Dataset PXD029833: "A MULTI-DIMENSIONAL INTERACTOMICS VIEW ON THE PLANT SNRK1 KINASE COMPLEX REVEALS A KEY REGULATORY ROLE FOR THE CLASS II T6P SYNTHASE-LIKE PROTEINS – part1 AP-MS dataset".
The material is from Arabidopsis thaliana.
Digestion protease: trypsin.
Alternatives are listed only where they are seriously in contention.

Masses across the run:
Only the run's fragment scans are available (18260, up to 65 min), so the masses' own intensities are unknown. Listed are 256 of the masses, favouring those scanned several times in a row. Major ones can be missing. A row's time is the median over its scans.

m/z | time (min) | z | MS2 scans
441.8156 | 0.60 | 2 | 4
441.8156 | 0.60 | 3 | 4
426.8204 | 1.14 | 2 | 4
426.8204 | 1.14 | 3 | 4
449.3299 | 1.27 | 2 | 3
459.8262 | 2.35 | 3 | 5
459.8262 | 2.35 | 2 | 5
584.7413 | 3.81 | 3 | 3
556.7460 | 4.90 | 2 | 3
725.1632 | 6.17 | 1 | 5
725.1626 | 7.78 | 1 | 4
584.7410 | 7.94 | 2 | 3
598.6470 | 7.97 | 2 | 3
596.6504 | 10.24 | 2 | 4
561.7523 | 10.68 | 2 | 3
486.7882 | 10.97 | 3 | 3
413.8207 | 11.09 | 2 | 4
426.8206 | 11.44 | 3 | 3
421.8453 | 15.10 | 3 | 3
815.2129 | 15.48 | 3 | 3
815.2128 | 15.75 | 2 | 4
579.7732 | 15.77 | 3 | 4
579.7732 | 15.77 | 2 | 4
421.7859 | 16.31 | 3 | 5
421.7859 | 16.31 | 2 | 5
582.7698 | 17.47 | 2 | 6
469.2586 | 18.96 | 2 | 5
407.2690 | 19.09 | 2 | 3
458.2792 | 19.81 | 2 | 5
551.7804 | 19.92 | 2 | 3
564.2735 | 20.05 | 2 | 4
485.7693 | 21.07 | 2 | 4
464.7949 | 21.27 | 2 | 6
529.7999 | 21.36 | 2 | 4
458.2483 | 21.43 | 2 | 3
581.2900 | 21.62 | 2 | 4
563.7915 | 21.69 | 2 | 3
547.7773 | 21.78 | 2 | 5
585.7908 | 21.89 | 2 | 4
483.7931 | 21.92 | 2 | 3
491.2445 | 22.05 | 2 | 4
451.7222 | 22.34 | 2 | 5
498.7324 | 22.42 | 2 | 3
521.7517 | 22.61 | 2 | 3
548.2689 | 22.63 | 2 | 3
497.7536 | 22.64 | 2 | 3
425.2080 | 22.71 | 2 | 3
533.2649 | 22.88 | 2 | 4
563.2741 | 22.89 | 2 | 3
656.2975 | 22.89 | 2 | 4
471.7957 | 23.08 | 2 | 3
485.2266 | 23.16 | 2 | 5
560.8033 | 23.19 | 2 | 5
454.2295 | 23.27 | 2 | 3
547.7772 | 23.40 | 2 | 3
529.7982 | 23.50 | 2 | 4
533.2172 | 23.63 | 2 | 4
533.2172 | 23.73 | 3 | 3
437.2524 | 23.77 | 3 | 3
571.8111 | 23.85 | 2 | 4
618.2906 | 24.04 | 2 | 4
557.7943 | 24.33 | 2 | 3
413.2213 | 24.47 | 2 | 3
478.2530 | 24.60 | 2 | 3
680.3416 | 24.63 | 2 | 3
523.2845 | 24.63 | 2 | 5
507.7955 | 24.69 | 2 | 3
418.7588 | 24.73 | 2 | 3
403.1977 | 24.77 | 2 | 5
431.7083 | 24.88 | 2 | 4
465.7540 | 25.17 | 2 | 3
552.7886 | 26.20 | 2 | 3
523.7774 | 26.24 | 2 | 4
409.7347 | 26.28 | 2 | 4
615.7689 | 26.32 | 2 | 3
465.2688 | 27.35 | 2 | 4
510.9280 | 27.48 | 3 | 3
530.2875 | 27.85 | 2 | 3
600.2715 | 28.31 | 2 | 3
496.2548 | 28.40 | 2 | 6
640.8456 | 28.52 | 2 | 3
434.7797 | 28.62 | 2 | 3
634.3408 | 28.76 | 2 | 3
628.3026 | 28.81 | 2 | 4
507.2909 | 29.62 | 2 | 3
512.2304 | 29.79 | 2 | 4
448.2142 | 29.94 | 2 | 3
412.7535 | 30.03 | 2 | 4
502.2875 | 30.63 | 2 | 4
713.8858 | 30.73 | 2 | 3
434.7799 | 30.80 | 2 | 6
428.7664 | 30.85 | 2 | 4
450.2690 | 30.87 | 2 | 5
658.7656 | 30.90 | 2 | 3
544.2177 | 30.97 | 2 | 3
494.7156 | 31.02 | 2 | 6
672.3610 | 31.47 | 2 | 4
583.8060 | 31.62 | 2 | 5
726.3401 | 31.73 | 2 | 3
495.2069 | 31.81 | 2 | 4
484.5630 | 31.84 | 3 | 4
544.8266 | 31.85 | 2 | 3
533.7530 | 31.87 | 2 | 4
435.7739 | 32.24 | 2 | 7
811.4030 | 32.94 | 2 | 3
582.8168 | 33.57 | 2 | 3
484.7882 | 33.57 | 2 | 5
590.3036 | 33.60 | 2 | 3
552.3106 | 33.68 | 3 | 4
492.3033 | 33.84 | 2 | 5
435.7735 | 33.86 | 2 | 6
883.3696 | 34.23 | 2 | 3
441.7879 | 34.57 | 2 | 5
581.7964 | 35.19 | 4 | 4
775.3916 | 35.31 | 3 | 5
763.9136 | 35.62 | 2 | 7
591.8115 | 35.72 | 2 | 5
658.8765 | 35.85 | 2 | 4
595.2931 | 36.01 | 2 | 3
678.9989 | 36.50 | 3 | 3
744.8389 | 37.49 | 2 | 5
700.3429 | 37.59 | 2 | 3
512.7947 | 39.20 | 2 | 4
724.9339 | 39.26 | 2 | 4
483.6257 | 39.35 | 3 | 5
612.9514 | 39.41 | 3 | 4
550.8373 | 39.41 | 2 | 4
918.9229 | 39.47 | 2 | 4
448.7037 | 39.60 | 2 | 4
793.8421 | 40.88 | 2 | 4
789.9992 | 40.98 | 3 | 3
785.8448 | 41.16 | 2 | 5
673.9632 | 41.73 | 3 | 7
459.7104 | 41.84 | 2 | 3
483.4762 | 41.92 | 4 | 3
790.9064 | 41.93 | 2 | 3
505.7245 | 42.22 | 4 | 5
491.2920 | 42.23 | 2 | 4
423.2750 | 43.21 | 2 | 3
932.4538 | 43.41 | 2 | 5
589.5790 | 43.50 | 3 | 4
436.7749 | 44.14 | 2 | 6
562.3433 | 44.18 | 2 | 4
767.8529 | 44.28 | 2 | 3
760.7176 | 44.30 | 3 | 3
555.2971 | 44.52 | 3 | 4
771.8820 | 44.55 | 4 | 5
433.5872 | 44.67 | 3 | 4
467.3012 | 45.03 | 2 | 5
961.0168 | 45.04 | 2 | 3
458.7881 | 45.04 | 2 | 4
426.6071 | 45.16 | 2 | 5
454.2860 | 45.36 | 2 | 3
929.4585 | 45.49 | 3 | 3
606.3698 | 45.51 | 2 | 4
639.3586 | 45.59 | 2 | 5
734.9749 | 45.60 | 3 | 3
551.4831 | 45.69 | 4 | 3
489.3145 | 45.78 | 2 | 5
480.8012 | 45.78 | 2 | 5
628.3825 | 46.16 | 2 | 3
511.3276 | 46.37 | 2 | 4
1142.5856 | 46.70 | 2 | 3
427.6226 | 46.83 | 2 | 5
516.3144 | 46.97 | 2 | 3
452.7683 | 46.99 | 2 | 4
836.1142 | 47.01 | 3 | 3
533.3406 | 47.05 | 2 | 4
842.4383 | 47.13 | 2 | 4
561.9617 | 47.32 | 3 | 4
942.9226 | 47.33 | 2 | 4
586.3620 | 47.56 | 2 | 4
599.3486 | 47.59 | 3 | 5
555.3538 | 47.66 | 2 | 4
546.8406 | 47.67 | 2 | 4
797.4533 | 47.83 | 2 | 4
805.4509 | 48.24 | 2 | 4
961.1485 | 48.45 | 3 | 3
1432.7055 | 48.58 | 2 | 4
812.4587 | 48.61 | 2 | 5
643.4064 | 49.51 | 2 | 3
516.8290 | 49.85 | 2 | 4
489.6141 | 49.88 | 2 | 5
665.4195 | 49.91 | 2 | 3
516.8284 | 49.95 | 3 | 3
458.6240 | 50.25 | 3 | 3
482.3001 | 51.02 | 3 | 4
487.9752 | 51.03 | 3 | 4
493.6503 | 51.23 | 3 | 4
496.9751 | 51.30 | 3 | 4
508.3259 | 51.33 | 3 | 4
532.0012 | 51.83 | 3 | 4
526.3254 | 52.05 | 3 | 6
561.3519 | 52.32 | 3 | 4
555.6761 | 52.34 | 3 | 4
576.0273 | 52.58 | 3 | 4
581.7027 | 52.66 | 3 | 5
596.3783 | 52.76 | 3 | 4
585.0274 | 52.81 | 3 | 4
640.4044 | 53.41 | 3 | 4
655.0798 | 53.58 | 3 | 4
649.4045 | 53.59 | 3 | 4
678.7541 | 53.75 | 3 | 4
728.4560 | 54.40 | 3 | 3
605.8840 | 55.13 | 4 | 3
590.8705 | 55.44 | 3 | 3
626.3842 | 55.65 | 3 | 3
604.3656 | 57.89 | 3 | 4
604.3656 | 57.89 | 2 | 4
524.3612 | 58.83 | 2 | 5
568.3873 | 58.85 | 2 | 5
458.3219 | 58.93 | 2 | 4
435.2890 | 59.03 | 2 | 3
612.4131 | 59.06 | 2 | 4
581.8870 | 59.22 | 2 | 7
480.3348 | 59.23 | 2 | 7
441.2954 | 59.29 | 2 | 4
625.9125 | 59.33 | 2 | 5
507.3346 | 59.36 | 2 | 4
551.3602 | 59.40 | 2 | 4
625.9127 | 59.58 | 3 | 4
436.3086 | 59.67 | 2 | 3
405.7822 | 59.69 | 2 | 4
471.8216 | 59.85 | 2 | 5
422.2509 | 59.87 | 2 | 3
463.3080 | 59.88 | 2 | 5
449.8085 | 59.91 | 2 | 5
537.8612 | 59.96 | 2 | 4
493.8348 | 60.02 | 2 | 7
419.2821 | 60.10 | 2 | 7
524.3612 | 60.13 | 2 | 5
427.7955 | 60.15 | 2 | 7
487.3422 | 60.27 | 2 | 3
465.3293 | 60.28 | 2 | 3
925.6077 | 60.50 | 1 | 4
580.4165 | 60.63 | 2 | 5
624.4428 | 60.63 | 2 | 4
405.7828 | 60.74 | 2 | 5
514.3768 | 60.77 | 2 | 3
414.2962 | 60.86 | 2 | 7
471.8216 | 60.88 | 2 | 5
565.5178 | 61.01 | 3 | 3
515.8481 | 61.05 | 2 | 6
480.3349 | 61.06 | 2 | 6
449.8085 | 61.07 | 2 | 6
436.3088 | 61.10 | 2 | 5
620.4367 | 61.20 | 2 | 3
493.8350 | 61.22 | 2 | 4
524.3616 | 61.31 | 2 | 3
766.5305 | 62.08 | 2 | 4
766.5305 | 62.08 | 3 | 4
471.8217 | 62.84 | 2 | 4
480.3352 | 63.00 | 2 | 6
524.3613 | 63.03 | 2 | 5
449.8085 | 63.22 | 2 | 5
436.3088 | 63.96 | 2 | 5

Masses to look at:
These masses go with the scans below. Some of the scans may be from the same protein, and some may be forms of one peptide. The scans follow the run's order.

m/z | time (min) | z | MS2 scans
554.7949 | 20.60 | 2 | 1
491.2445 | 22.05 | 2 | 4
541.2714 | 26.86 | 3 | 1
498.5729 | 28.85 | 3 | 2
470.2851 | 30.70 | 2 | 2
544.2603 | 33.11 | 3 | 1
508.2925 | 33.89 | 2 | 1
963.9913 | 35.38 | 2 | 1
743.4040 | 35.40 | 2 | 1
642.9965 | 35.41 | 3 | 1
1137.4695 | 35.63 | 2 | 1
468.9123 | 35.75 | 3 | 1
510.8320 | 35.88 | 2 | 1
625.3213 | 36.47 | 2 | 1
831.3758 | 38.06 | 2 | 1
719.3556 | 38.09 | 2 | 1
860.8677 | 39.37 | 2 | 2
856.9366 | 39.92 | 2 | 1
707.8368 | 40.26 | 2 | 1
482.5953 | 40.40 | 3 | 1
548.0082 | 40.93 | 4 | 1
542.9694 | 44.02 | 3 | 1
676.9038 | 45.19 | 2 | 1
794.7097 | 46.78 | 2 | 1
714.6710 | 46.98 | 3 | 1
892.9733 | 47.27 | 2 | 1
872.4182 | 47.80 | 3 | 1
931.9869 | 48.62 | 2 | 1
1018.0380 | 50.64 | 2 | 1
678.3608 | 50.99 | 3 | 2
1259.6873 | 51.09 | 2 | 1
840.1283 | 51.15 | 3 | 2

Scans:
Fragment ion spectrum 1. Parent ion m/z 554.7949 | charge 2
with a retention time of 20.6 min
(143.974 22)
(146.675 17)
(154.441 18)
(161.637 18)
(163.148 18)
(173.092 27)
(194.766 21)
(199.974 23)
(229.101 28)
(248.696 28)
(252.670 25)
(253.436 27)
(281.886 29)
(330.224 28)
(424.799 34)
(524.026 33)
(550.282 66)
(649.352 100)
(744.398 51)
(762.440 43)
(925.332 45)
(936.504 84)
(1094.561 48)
Explained peaks: y6 at 550.28 | y7 +V at 649.35 | y8 +L at 762.44 | y10 +SS at 936.50 | b2 +AT at 173.09
Peptide: ATSSLVSAGSTK
ID confidence: 0.90

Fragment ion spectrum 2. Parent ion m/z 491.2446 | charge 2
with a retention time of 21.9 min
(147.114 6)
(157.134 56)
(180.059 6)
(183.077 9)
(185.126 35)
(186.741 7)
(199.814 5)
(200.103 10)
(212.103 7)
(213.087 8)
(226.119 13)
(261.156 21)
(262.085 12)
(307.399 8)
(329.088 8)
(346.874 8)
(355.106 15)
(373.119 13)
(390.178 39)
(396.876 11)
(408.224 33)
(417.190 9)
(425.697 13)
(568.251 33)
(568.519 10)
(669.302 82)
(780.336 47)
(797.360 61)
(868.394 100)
Explained peaks: y1 +K at 147.11 | y2 +N at 261.16 | y3 +F at 408.22 | y4 +C[+57.0215] at 568.25 | y5 +T at 669.30 | y6 +Q at 797.36 | y7 +A at 868.39 | b2 +LA at 185.13 | y6-NH3 at 780.34 | y6-H2O 2+ at 390.18 | y7-H2O 2+ at 425.70 | a2 at 157.13 | int. AQ at 200.10 | int. TC[+57.0215] at 262.09
Peptide: LAQTC[+57.0215]FNK
ID confidence: 0.99

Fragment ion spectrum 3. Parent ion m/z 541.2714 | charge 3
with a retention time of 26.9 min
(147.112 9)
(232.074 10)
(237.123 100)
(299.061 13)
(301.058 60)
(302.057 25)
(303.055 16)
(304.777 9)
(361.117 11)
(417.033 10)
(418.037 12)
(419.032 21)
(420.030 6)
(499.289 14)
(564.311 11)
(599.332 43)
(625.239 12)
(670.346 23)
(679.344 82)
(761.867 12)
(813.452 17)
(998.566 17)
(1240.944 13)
Explained peaks: y1 +K at 147.11 | y7 at 813.45 | y9 2+ +IA at 499.29 | y11 2+ +AE at 599.33 | y12 2+ +C[+57.0215] at 679.34 | a2 at 237.12 | int. C[+57.0215]A at 232.07 | int. C[+57.0215]AE at 361.12
Peptide: TYC[+57.0215]AEIAHNVSTKK
ID confidence: 0.90

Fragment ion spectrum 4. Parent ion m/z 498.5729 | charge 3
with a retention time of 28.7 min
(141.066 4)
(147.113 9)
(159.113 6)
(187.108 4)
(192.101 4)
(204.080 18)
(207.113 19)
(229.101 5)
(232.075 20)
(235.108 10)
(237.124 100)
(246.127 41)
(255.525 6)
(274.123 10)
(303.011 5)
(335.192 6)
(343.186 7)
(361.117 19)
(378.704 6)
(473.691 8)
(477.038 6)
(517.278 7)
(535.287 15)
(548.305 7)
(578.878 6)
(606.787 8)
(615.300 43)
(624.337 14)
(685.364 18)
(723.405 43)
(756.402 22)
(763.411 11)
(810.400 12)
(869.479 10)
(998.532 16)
Compared with scan 3, the neutral mass is about 128.10 Da lighter. The peaks in common include scan 3's y1. Shifted by that mass, divided by the ion's charge: scan 3's y7 to 685.36 (y6 here), y11 2+ to 535.29 (y10 2+ here), y12 2+ to 615.30 (y11 2+ here).
Explained peaks: y1 +K at 147.11 | y3 +ST at 335.19 | y5 +NV at 548.31 | y6 +H at 685.36 | y6 2+ at 343.19 | y7 +A at 756.40 | y7 2+ at 378.70 | y8 +I at 869.48 | y9 +E at 998.53 | y10 2+ +A at 535.29 | y11 2+ +C[+57.0215] at 615.30 | y11-NH3 2+ at 606.79 | a2 at 237.12 | int. VS-CO at 159.11 | int. VS at 187.11 | int. C[+57.0215]A-CO at 204.08 | int. C[+57.0215]A at 232.08 | int. C[+57.0215]AE at 361.12
Peptide: TYC[+57.0215]AEIAHNVSTK
ID confidence: 0.99

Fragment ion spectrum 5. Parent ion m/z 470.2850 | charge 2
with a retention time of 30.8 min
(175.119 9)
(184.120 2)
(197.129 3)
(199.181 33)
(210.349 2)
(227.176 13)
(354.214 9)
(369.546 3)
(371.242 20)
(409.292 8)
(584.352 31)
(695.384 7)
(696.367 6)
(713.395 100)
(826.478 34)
Explained peaks: y1 +R at 175.12 | y3 +PV at 371.24 | y5 +NV at 584.35 | y6 +E at 713.40 | y7 +L at 826.48 | b2 +IL at 227.18 | y3-NH3 at 354.21 | y6-H2O at 695.38 | y6-NH3 at 696.37 | a2 at 199.18 | int. VP at 197.13
Peptide: ILENVPVR
ID confidence: 0.99

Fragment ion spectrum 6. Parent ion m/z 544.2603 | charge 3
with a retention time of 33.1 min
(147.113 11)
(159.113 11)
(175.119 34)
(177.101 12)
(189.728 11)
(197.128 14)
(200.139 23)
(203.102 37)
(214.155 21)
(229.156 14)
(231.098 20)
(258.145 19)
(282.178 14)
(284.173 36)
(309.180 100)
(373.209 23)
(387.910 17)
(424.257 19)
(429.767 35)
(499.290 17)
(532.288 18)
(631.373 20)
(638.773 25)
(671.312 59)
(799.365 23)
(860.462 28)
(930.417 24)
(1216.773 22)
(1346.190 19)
Explained peaks: y1 +K at 147.11 | y2 +H at 284.17 | y6 at 671.31 | y7 +Q at 799.37 | y8 +M at 930.42 | y11 2+ +SVC[+57.0215] at 638.77 | b4-H2O at 424.26 | a2 at 214.16
Peptide: QLLSVC[+57.0215]MQGQSDHK
ID confidence: 0.90

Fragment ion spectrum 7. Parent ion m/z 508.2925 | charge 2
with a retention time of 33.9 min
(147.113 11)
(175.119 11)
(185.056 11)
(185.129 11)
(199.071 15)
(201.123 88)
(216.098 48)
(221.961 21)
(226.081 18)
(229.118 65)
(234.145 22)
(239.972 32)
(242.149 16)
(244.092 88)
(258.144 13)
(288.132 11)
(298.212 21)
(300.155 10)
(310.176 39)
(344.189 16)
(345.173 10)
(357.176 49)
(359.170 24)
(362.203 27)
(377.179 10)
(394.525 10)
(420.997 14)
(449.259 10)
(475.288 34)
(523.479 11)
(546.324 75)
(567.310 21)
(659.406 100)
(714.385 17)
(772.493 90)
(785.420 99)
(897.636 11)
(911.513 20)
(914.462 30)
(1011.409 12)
Explained peaks: y1 +K at 147.11 | y2 +S at 234.15 | y3 +Q at 362.20 | y4 +L at 475.29 | y5 +A at 546.32 | y6 +L at 659.41 | y7 +L at 772.49 | b2 +NE at 244.09 | b3 +L at 357.18 | y3-NH3 at 345.17 | b2-H2O at 226.08 | a2 at 216.10 | int. LA at 185.13 | int. LQ at 242.15 | int. LLA at 298.21
Peptide: NELLALQSK
ID confidence: 0.99
Apparently also in the isolation window: VEAFSAVYK [z=2] - b2 at 229.12 | b3 at 300.16 | y2 at 310.18 | y5 at 567.31 | y6 at 714.39 | y7 at 785.42 | y8 at 914.46

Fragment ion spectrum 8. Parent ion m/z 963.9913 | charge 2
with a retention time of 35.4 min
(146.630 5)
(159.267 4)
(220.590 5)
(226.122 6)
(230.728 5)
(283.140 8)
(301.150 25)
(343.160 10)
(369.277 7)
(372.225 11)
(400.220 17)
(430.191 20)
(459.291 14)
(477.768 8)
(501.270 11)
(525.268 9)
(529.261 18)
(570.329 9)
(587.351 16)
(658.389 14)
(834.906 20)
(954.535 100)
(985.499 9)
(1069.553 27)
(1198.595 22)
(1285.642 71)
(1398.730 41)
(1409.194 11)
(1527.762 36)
Explained peaks: y4 at 459.29 | y5 +Q at 587.35 | y6 +A at 658.39 | y9 +PQA at 954.54 | y9 2+ at 477.77 | y10 +D at 1069.55 | y11 +E at 1198.60 | y12 +S at 1285.64 | y13 +L at 1398.73 | y14 +E at 1527.76 | b3 +VSN at 301.15 | b4 +V at 400.22 | b5 +E at 529.26 | y5-NH3 at 570.33 | b3-H2O at 283.14 | a4 at 372.23 | a5 at 501.27 | int. NVE at 343.16 | int. SNVE at 430.19
Peptide: VSNVELSEDPQAAQLQAK
ID confidence: 0.99

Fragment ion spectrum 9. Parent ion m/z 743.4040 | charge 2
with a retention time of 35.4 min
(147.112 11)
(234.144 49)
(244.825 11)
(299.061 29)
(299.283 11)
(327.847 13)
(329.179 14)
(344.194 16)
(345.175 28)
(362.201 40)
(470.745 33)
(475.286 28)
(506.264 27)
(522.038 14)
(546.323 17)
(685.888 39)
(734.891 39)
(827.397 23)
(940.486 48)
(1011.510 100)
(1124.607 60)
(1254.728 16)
Against scan 7, this peptide measures about 470.22 Da heavier. Shared peaks include scan 7's y1, y2, y3, y4 and y5. Shifted by that mass: scan 7's b3 to 827.40 (b7 here).
Explained peaks: y1 +K at 147.11 | y2 +S at 234.14 | y3 +Q at 362.20 | y4 +L at 475.29 | y5 +A at 546.32 | y12 2+ at 685.89 | b7 at 827.40 | b8 +L at 940.49 | b8 2+ at 470.75 | b9 +A at 1011.51 | b9 2+ at 506.26 | b10 +L at 1124.61 | y3-H2O at 344.19 | y3-NH3 at 345.18 | prec-NH3 2+ at 734.89 | int. LQS at 329.18
Peptide: DAQRNELLALQSK
ID confidence: 0.99

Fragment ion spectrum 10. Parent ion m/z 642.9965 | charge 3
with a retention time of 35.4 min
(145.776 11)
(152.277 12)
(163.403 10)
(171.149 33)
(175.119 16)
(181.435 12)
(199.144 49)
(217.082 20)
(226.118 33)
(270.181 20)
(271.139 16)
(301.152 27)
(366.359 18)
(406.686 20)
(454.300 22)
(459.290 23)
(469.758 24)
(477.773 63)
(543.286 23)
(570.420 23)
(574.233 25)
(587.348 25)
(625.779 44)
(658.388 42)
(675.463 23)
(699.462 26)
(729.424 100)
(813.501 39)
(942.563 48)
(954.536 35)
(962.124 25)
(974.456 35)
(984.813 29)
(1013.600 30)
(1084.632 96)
The same neutral mass as scan 8, in a different charge state and at about the same time. Recurring here: scan 8's b3, y4, y5, y6, y9 and y9 2+.
Explained peaks: y4 at 459.29 | y5 +Q at 587.35 | y6 +A at 658.39 | y7 +A at 729.42 | y9 +PQ at 954.54 | y9 2+ at 477.77 | b3 +VSN at 301.15 | int. QAA at 271.14
Peptide: VSNVELSEDPQAAQLQAK
ID confidence: 0.90

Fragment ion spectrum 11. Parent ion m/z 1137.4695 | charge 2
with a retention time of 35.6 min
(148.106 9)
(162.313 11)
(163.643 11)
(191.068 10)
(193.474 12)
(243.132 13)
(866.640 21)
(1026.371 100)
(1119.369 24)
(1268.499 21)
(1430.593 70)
Explained peaks: y9 at 1026.37 | y12 +YQI at 1430.59 | b2 +IE at 243.13
Peptide: IEEEEDVYQISSGDEDC[+57.0215]TR
ID confidence: 0.60

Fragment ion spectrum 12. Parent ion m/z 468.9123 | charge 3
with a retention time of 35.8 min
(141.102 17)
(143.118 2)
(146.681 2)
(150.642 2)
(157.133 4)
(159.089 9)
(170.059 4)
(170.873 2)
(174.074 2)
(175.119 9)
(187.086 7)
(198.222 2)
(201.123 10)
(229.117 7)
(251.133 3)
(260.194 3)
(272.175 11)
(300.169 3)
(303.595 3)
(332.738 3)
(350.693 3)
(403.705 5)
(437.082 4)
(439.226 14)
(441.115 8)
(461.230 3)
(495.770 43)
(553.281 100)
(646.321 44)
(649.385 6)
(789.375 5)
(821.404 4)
Explained peaks: y1 +R at 175.12 | y7 2+ at 403.71 | y8 2+ +A at 439.23 | y9 2+ +L at 495.77 | y10 2+ +D at 553.28 | y11 2+ +W at 646.32 | b2 +LW at 300.17 | y7-NH3 at 789.38 | a2 at 272.18 | int. DL-CO at 201.12 | int. DL at 229.12 | Imm-W at 159.09
Peptide: LWDLATGESTRR
ID confidence: 0.99

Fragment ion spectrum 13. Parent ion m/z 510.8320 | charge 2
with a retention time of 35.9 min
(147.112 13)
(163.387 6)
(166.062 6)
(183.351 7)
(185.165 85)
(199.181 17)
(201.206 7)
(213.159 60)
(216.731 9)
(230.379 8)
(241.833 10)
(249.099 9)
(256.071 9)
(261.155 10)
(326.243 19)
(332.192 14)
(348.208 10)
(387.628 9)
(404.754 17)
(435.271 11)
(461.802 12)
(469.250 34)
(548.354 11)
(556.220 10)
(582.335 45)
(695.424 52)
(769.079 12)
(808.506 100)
Explained peaks: y1 +K at 147.11 | y2 +N at 261.16 | y3 +A at 332.19 | y4 +H at 469.25 | y5 +L at 582.34 | y6 +L at 695.42 | y7 +L at 808.51 | y7 2+ at 404.75 | b2 +VL at 213.16 | b3 +L at 326.24 | a2 at 185.17 | int. LLHA at 435.27
Peptide: VLLLLHANK
ID confidence: 0.99

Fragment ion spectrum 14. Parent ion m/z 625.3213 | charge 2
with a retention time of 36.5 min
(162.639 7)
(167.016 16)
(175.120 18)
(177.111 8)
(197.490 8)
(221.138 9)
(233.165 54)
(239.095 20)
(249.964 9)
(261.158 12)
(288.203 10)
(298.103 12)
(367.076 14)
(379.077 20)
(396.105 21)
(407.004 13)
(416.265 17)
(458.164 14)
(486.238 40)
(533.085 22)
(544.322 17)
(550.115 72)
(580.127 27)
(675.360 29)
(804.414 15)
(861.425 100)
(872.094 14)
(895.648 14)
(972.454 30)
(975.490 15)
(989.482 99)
Explained peaks: y1 +R at 175.12 | y2 +L at 288.20 | y3 +Q at 416.27 | y4 +Q at 544.32 | y5 +M at 675.36 | y6 +E at 804.41 | y7 +G at 861.43 | y8 +Q at 989.48 | b2 +FL at 261.16 | y8-NH3 at 972.45 | y8-H2O 2+ at 486.24 | a2 at 233.17
Peptide: FLQGEMQQLR
ID confidence: 0.99

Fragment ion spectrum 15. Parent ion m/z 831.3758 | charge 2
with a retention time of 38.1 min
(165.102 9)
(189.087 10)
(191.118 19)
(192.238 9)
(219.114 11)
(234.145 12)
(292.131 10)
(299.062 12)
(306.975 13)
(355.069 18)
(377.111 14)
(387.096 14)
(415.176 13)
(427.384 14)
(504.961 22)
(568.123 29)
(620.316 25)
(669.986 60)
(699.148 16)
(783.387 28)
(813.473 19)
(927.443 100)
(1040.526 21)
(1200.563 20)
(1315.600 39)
Explained peaks: y2 +SK at 234.15 | y6 at 620.32 | y7 +Y at 783.39 | y9 +GS at 927.44 | y10 +I at 1040.53 | y11 +C[+57.0215] at 1200.56 | y12 +D at 1315.60 | b2 +AF at 219.11 | a2 at 191.12
Peptide: AFQDC[+57.0215]IGSYGSEISK
ID confidence: 0.99

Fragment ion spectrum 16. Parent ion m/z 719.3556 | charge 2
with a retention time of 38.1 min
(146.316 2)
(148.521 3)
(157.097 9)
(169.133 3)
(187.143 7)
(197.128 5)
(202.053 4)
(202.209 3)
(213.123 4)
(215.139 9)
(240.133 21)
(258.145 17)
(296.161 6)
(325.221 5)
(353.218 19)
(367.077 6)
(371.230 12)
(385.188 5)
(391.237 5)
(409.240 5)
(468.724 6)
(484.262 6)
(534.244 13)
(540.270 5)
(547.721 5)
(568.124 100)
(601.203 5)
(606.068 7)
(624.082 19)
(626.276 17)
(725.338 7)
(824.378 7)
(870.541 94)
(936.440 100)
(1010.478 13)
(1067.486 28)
Explained peaks: y6 at 626.28 | y9 +PNV at 936.44 | y9 2+ at 468.72 | y10 +M at 1067.49 | y10 2+ at 534.24 | b2 +GV at 157.10 | b3 +T at 258.15 | b4 +L at 371.23 | b3-H2O at 240.13 | b4-H2O at 353.22 | b5-H2O at 484.26 | int. TL-CO at 187.14 | int. TL-H2O at 197.13 | int. TL at 215.14
Peptide: GVTLMPNVGYGSDK
ID confidence: 0.90

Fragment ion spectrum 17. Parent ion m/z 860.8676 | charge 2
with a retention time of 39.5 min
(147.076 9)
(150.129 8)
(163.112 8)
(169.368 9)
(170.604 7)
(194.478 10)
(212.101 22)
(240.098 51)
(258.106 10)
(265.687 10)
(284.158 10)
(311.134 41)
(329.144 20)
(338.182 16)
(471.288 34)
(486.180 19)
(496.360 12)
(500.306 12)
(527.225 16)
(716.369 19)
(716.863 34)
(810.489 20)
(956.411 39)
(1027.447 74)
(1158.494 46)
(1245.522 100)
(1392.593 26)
Explained peaks: y2 +YR at 338.18 | y7 at 956.41 | y8 +A at 1027.45 | y9 +M at 1158.49 | y10 +S at 1245.52 | y11 +F at 1392.59 | b2 +EQ at 258.11 | b3 +A at 329.14 | b2-H2O at 240.10 | b3-H2O at 311.13
Peptide: EQAFSMAQTEMEYR
ID confidence: 0.99

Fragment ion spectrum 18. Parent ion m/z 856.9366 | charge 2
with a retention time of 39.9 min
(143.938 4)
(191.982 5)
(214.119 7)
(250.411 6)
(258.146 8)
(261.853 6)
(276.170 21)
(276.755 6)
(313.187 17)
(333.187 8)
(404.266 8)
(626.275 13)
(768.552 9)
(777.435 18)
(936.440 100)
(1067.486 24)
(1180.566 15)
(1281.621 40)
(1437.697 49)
Compared with scan 16, this peptide measures about 275.16 Da heavier. The peaks in common include scan 16's y6, y9 and y10.
Explained peaks: y6 at 626.28 | y9 +PNV at 936.44 | y10 +M at 1067.49 | y11 +L at 1180.57 | y12 +T at 1281.62 | y14 +GV at 1437.70 | b2 +FK at 276.17 | b3 +G at 333.19 | b7 at 777.44 | int. NV at 214.12 | int. GVT at 258.15
Peptide: FKGVTLMPNVGYGSDK
ID confidence: 0.90

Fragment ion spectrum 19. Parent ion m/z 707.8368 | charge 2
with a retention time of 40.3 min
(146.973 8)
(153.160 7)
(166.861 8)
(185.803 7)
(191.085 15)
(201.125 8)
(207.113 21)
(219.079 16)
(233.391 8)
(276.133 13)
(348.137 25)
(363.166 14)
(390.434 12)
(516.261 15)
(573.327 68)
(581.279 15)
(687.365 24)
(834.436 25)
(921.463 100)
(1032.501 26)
Explained peaks: y5 at 573.33 | y6 +N at 687.37 | y7 +F at 834.44 | y8 +S at 921.46 | b2 +MS at 219.08 | y9-NH3 at 1032.50 | y9-H2O 2+ at 516.26 | b3-H2O at 348.14 | a2 at 191.09 | int. SI at 201.13 | int. FQ at 276.13 | int. SFQ at 363.17
Peptide: MSFQSFNPSIEK
ID confidence: 0.90

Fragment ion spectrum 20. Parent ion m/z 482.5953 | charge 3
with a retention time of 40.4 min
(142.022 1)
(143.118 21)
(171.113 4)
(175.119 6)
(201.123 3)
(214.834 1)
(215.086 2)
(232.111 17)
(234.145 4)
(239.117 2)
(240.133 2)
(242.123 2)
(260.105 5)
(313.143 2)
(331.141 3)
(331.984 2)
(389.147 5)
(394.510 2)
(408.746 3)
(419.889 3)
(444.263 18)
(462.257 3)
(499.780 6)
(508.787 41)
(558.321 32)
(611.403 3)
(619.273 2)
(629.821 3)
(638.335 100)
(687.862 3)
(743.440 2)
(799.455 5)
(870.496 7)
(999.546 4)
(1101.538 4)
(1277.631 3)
Explained peaks: y1 +R at 175.12 | y7 2+ at 408.75 | y8 2+ +A at 444.26 | y9 2+ +E at 508.79 | y10 2+ +V at 558.32 | y11 2+ +C[+57.0215] at 638.34 | b2 +AV at 171.11 | b3 +C[+57.0215] at 331.14 | y5-NH3 at 611.40 | y7-NH3 at 799.46 | y8-NH3 at 870.50 | y9-NH3 at 999.55 | y9-H2O 2+ at 499.78 | y11-NH3 2+ at 629.82 | a2 at 143.12 | int. VC[+57.0215]-CO at 232.11 | int. VC[+57.0215] at 260.11 | int. C[+57.0215]VE at 389.15
Peptide: AVC[+57.0215]VEAGMLALRR
ID confidence: 0.99

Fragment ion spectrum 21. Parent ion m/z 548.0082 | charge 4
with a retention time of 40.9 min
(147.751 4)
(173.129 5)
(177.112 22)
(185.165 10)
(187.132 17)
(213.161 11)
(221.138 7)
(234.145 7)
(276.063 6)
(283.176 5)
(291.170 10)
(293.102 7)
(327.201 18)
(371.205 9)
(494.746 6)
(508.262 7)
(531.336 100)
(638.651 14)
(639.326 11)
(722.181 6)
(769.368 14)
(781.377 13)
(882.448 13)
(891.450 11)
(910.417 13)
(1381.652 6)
Explained peaks: y2 +SK at 234.15 | y3 +H at 371.21 | y4 +H at 508.26 | y6 +C[+57.0215]L at 781.38 | y7 +E at 910.42 | y15 3+ at 638.65 | b2 +DC[+57.0215] at 276.06
Peptide: DC[+57.0215]TLLREDYLEC[+57.0215]LHHSK
ID confidence: 0.90

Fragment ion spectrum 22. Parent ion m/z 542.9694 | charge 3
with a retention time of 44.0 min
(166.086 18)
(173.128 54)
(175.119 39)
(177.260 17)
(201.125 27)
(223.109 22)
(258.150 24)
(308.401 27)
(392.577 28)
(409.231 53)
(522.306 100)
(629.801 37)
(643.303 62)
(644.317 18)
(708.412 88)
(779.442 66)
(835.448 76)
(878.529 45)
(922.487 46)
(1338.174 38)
Explained peaks: y1 +R at 175.12 | y3 +PH at 409.23 | y4 +L at 522.31 | y6 +SV at 708.41 | y8 +AV at 878.53 | b2 +IS at 201.13 | a2 at 173.13
Peptide: ISSGSFVAAVSVLPHR
ID confidence: 0.90

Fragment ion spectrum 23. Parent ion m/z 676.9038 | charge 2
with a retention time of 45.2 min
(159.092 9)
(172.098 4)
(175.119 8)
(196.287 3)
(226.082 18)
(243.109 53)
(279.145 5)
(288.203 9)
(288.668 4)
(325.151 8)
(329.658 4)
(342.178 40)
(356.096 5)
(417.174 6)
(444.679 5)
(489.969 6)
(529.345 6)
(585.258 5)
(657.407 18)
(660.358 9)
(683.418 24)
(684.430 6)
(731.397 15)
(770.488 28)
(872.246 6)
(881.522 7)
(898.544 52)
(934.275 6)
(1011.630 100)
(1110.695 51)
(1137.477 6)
Explained peaks: y1 +R at 175.12 | y2 +L at 288.20 | y4 +QI at 529.35 | y5 +Q at 657.41 | y6 +L at 770.49 | y7 +Q at 898.54 | y8 +L at 1011.63 | y9 +V at 1110.70 | b2 +NQ at 243.11 | b3 +V at 342.18 | y7-NH3 at 881.52 | b2-NH3 at 226.08 | b3-NH3 at 325.15
Peptide: NQVLQLQQILR
ID confidence: 0.99

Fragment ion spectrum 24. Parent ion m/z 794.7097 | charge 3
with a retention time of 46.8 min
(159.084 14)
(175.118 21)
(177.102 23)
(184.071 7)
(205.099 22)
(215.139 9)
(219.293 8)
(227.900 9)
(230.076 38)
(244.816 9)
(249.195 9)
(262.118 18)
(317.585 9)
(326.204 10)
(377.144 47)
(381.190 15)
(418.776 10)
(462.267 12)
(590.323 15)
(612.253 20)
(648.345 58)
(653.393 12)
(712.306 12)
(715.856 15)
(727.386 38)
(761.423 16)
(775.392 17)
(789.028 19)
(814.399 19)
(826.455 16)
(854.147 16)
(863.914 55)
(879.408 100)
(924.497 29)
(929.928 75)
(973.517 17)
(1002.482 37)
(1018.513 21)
Explained peaks: -
Peptide: none found

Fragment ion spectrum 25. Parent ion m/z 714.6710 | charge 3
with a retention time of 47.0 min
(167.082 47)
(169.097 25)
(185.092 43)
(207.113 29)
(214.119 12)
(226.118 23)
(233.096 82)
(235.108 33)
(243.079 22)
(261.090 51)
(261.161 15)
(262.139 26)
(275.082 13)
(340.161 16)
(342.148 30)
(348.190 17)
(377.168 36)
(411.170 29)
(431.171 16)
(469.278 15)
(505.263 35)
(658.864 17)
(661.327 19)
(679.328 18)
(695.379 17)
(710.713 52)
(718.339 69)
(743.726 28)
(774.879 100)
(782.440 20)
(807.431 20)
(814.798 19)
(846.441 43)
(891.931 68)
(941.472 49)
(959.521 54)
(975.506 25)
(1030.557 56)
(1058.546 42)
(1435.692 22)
Explained peaks: y2 +DK at 262.14 | y3 +D at 377.17 | y4 +K at 505.26 | y7 +NNI at 846.44 | y8 +L at 959.52 | y9 +A at 1030.56 | y11 2+ +C[+57.0215]M at 661.33 | y12 +N at 1435.69 | y12 2+ at 718.34 | y13 2+ +L at 774.88 | y15 2+ +SF at 891.93 | y16 2+ +V at 941.47 | b2 +EM at 261.09 | b2-H2O at 243.08 | b3-H2O at 342.15 | a2 at 233.10 | int. SF-CO at 207.11 | int. SF at 235.11 | int. FL at 261.16 | int. NC[+57.0215] at 275.08
Peptide: EMVSFLNC[+57.0215]MALNNIKDDK
ID confidence: 0.99

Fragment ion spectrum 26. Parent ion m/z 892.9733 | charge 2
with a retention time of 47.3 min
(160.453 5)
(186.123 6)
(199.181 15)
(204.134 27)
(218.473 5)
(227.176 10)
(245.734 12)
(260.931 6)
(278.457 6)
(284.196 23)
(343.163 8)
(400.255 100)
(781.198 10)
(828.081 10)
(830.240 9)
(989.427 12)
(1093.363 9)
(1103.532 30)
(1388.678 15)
Explained peaks: y2 +GK at 204.13 | y4 +PV at 400.26 | y11 at 1103.53 | y14 +GDL at 1388.68 | b2 +IL at 227.18 | b3 +G at 284.20 | y2-H2O at 186.12 | a2 at 199.18 | int. GLGD at 343.16
Peptide: ILGLGDLGC[+57.0215]QGMGIPVGK
ID confidence: 0.90

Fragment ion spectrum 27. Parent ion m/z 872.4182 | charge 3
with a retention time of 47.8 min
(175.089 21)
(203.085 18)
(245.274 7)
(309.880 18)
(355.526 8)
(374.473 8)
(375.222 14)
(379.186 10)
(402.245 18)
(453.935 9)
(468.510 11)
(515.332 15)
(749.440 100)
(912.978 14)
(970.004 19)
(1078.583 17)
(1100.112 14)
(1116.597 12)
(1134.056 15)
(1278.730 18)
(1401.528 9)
Explained peaks: y3 +VQR at 402.25 | y4 +I at 515.33 | y6 +PH at 749.44 | y6 2+ at 375.22 | y9 +DTL at 1078.58 | y11 +SL at 1278.73 | b2 +AM at 203.09 | y20-NH3 2+ at 1134.06 | a2 at 175.09
Peptide: AMESC[+57.0215]VNTSIEDSLDTLPHIVQR
ID confidence: 0.90

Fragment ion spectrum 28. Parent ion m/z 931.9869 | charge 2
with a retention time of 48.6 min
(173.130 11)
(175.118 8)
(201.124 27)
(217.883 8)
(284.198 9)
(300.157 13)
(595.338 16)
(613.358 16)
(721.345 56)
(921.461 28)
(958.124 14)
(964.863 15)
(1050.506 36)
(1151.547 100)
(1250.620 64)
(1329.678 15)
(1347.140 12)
Explained peaks: y1 +R at 175.12 | y6 at 721.35 | y8 +SL at 921.46 | y9 +E at 1050.51 | y10 +T at 1151.55 | y11 +V at 1250.62 | b2 +TV at 201.12 | b6 at 613.36 | b6-H2O at 595.34 | a2 at 173.13 | int. IEG at 300.16
Peptide: TVIEGLVTESLPNGMFR
ID confidence: 0.90

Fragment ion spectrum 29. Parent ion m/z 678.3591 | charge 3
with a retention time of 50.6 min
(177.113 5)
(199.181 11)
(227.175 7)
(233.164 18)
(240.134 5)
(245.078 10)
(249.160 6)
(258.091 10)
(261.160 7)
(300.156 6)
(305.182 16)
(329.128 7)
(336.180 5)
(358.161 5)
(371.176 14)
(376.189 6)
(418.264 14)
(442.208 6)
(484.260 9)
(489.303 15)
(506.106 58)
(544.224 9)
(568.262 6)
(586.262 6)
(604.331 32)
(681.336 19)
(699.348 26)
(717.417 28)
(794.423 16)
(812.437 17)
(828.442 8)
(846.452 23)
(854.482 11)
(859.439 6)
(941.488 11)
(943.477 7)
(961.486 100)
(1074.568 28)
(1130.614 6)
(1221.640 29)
Explained peaks: y3 +GTK at 305.18 | y4 +I at 418.26 | y5 +A at 489.30 | y6 +D at 604.33 | y7 +I at 717.42 | y8 +E at 846.45 | y9 +D at 961.49 | y10 +I at 1074.57 | y11 +F at 1221.64 | b5 at 586.26 | b6 +I at 699.35 | b7 +I at 812.44 | y8-H2O at 828.44 | y9-H2O at 943.48 | b2-H2O at 240.13 | b5-H2O at 568.26 | b6-H2O at 681.34 | b7-H2O at 794.42 | b8-H2O at 941.49 | int. II-CO at 199.18 | int. II at 227.18 | int. IF-CO at 233.16 | int. DE at 245.08 | int. PC[+57.0215] at 258.09 | int. IF at 261.16 | int. IDA at 300.16 | int. APC[+57.0215] at 329.13 | int. IDE at 358.16 | int. PC[+57.0215]I at 371.18 | int. FID at 376.19 | int. PC[+57.0215]II at 484.26
Peptide: EKAPC[+57.0215]IIFIDEIDAIGTK
ID confidence: 0.99

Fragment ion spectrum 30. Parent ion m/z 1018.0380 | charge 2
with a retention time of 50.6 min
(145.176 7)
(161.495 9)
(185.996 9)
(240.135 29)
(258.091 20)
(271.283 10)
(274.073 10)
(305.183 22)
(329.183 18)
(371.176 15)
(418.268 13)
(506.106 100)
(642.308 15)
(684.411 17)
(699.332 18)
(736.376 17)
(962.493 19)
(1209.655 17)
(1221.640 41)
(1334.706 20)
Explained peaks: y3 +GTK at 305.18 | y4 +I at 418.27 | y11 at 1221.64 | b3 +EKA at 329.18 | b2-H2O at 240.14 | int. PC[+57.0215]I at 371.18
Peptide: EKAPC[+57.0215]IIFIDEIDAIGTK as its M+2 isotope
ID confidence: 0.90

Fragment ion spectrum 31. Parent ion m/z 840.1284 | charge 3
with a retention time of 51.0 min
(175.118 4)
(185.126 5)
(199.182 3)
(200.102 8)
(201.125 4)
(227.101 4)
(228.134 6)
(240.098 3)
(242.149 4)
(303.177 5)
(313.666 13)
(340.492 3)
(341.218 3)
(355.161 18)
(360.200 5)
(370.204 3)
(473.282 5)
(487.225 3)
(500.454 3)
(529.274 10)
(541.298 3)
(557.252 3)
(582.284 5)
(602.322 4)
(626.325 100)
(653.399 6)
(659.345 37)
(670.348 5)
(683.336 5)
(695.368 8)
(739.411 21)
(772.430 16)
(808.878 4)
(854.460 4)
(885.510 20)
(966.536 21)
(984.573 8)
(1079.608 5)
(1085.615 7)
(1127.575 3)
Explained peaks: y1 +R at 175.12 | y2 +Q at 303.18 | y4 +PE at 529.27 | y5 +P at 626.33 | y5 2+ at 313.67 | y6 +L at 739.41 | y6 2+ at 370.20 | y8 +NL at 966.54 | y9 +I at 1079.61 | b2 +AL at 185.13 | b6 at 653.40 | b10 at 1085.62 | int. SL at 201.13 | int. PE at 227.10 | int. QV at 228.13 | int. LQ at 242.15 | int. INL at 341.22 | int. PEQ at 355.16 | int. PEQIN at 582.28 | int. PEQINL at 695.37
Peptide: ALLQQVMSLTPEQINLLPPEQR
ID confidence: 0.99

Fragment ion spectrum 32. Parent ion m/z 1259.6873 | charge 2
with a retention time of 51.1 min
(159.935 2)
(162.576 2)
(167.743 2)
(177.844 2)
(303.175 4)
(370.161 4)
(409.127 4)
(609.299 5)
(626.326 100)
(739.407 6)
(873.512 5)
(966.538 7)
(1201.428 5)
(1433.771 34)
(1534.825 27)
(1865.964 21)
Same neutral mass as scan 31, in a different charge state and at about the same time. Shared peaks include scan 31's y2, y5, y6 and y8.
Explained peaks: y2 +QR at 303.18 | y5 +PPE at 626.33 | y6 +L at 739.41 | y8 +NL at 966.54 | y12 at 1433.77 | y13 +T at 1534.83 | y16 +MSL at 1865.96 | y5-NH3 at 609.30
Peptide: ALLQQVMSLTPEQINLLPPEQR
ID confidence: 0.90

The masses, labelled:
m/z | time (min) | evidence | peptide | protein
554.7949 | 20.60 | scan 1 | ATSSLVSAGSTK | DM2 domain-containing protein (A0A384LAY0)
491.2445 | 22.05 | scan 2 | LAQTC[+57.0215]FNK | TIM10
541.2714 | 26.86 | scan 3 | TYC[+57.0215]AEIAHNVSTKK | RPL32A
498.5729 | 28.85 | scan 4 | TYC[+57.0215]AEIAHNVSTK | RPL32A
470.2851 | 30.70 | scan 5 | ILENVPVR | hypothetical protein (A0A7G2ECG8)
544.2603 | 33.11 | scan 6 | QLLSVC[+57.0215]MQGQSDHK | hypothetical protein (A0A7G2DYW4)
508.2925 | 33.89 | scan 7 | NELLALQSK | RRP7
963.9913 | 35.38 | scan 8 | VSNVELSEDPQAAQLQAK | RRP7
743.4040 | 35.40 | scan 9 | DAQRNELLALQSK | RRP7
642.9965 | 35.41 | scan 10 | VSNVELSEDPQAAQLQAK | RRP7
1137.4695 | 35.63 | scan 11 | IEEEEDVYQISSGDEDC[+57.0215]TR (uncertain) | RRP7, if the peptide is right
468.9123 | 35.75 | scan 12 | LWDLATGESTRR | RACK1B
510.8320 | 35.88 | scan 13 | VLLLLHANK | Signal recognition particle subunit SRP72 (Q9FXD4)
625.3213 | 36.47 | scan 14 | FLQGEMQQLR | MAP70.1 (or a close relative)
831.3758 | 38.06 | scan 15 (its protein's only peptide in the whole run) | AFQDC[+57.0215]IGSYGSEISK | hypothetical protein (A0A178UEN0) (rests on one peptide)
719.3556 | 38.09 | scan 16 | GVTLMPNVGYGSDK | RPL32A (or a close relative)
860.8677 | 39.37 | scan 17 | EQAFSMAQTEMEYR | TIM10
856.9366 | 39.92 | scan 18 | FKGVTLMPNVGYGSDK | RPL32A (or a close relative)
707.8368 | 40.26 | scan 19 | MSFQSFNPSIEK | At5g59460 (Q9LTI4)
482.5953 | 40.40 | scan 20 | AVC[+57.0215]VEAGMLALRR | RPT5A (or a close relative)
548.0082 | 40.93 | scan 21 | DC[+57.0215]TLLREDYLEC[+57.0215]LHHSK | At2g47690 (or a close relative)
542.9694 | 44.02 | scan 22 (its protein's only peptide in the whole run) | ISSGSFVAAVSVLPHR | Uncharacterized protein At1g09290 (Q8H122) (rests on one peptide)
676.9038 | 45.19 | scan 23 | NQVLQLQQILR | ESP1 (A0A178W8Y4)
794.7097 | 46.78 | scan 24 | unknown | -
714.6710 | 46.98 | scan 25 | EMVSFLNC[+57.0215]MALNNIKDDK | hypothetical protein (A0A7G2DYW4)
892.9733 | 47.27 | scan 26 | ILGLGDLGC[+57.0215]QGMGIPVGK | NADP-ME2 (or a close relative)
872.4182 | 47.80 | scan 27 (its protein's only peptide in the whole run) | AMESC[+57.0215]VNTSIEDSLDTLPHIVQR | F3F20.18 (rests on one peptide)
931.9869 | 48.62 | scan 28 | TVIEGLVTESLPNGMFR | At4g11175
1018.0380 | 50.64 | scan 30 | EKAPC[+57.0215]IIFIDEIDAIGTK as its M+2 isotope | RPT5A
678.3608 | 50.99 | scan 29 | EKAPC[+57.0215]IIFIDEIDAIGTK | RPT5A
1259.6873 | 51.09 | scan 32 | ALLQQVMSLTPEQINLLPPEQR | ESP1 (A0A178W8Y4)
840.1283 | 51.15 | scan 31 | ALLQQVMSLTPEQINLLPPEQR | ESP1 (A0A178W8Y4)

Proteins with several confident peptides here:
- Scans 2 and 17: 2 peptides of Mitochondrial import inner membrane translocase subunit TIM10 (TIM10, Q9ZW33). These scans cover residues 12-25 and 32-39 of its 83 residues.
- Scans 3, 4, 16 and 18: 4 peptides of Large ribosomal subunit protein eL32z (RPL32A, P49211). These scans cover residues 47-62 and 92-105 of its 133 residues. 2 of the peptides could also come from a close relative.
- Scans 6 and 25: 2 peptides of hypothetical protein (AT9943_LOCUS3255, A0A7G2DYW4). These scans cover residues 234-251 and 257-270 of its 289 residues.
- Scans 7, 8, 9 and 10: 3 peptides of Ribosomal RNA-processing 7 protein (RRP7, A0A1P8BGF0). These scans cover residues 49-66 and 293-305 of its 325 residues. Scan 11 may belong here too.
- Scans 20, 29 and 30: 2 peptides of 26S proteasome regulatory subunit 6A homolog A (RPT5A, Q9SEI2). These scans cover residues 262-279 and 383-395 of its 424 residues. 1 of the peptides could also come from a close relative.
- Scans 23, 31 and 32: 2 peptides of ESP1 (AXX17_At1g68120, A0A178W8Y4). These scans cover residues 355-387 of its 388 residues.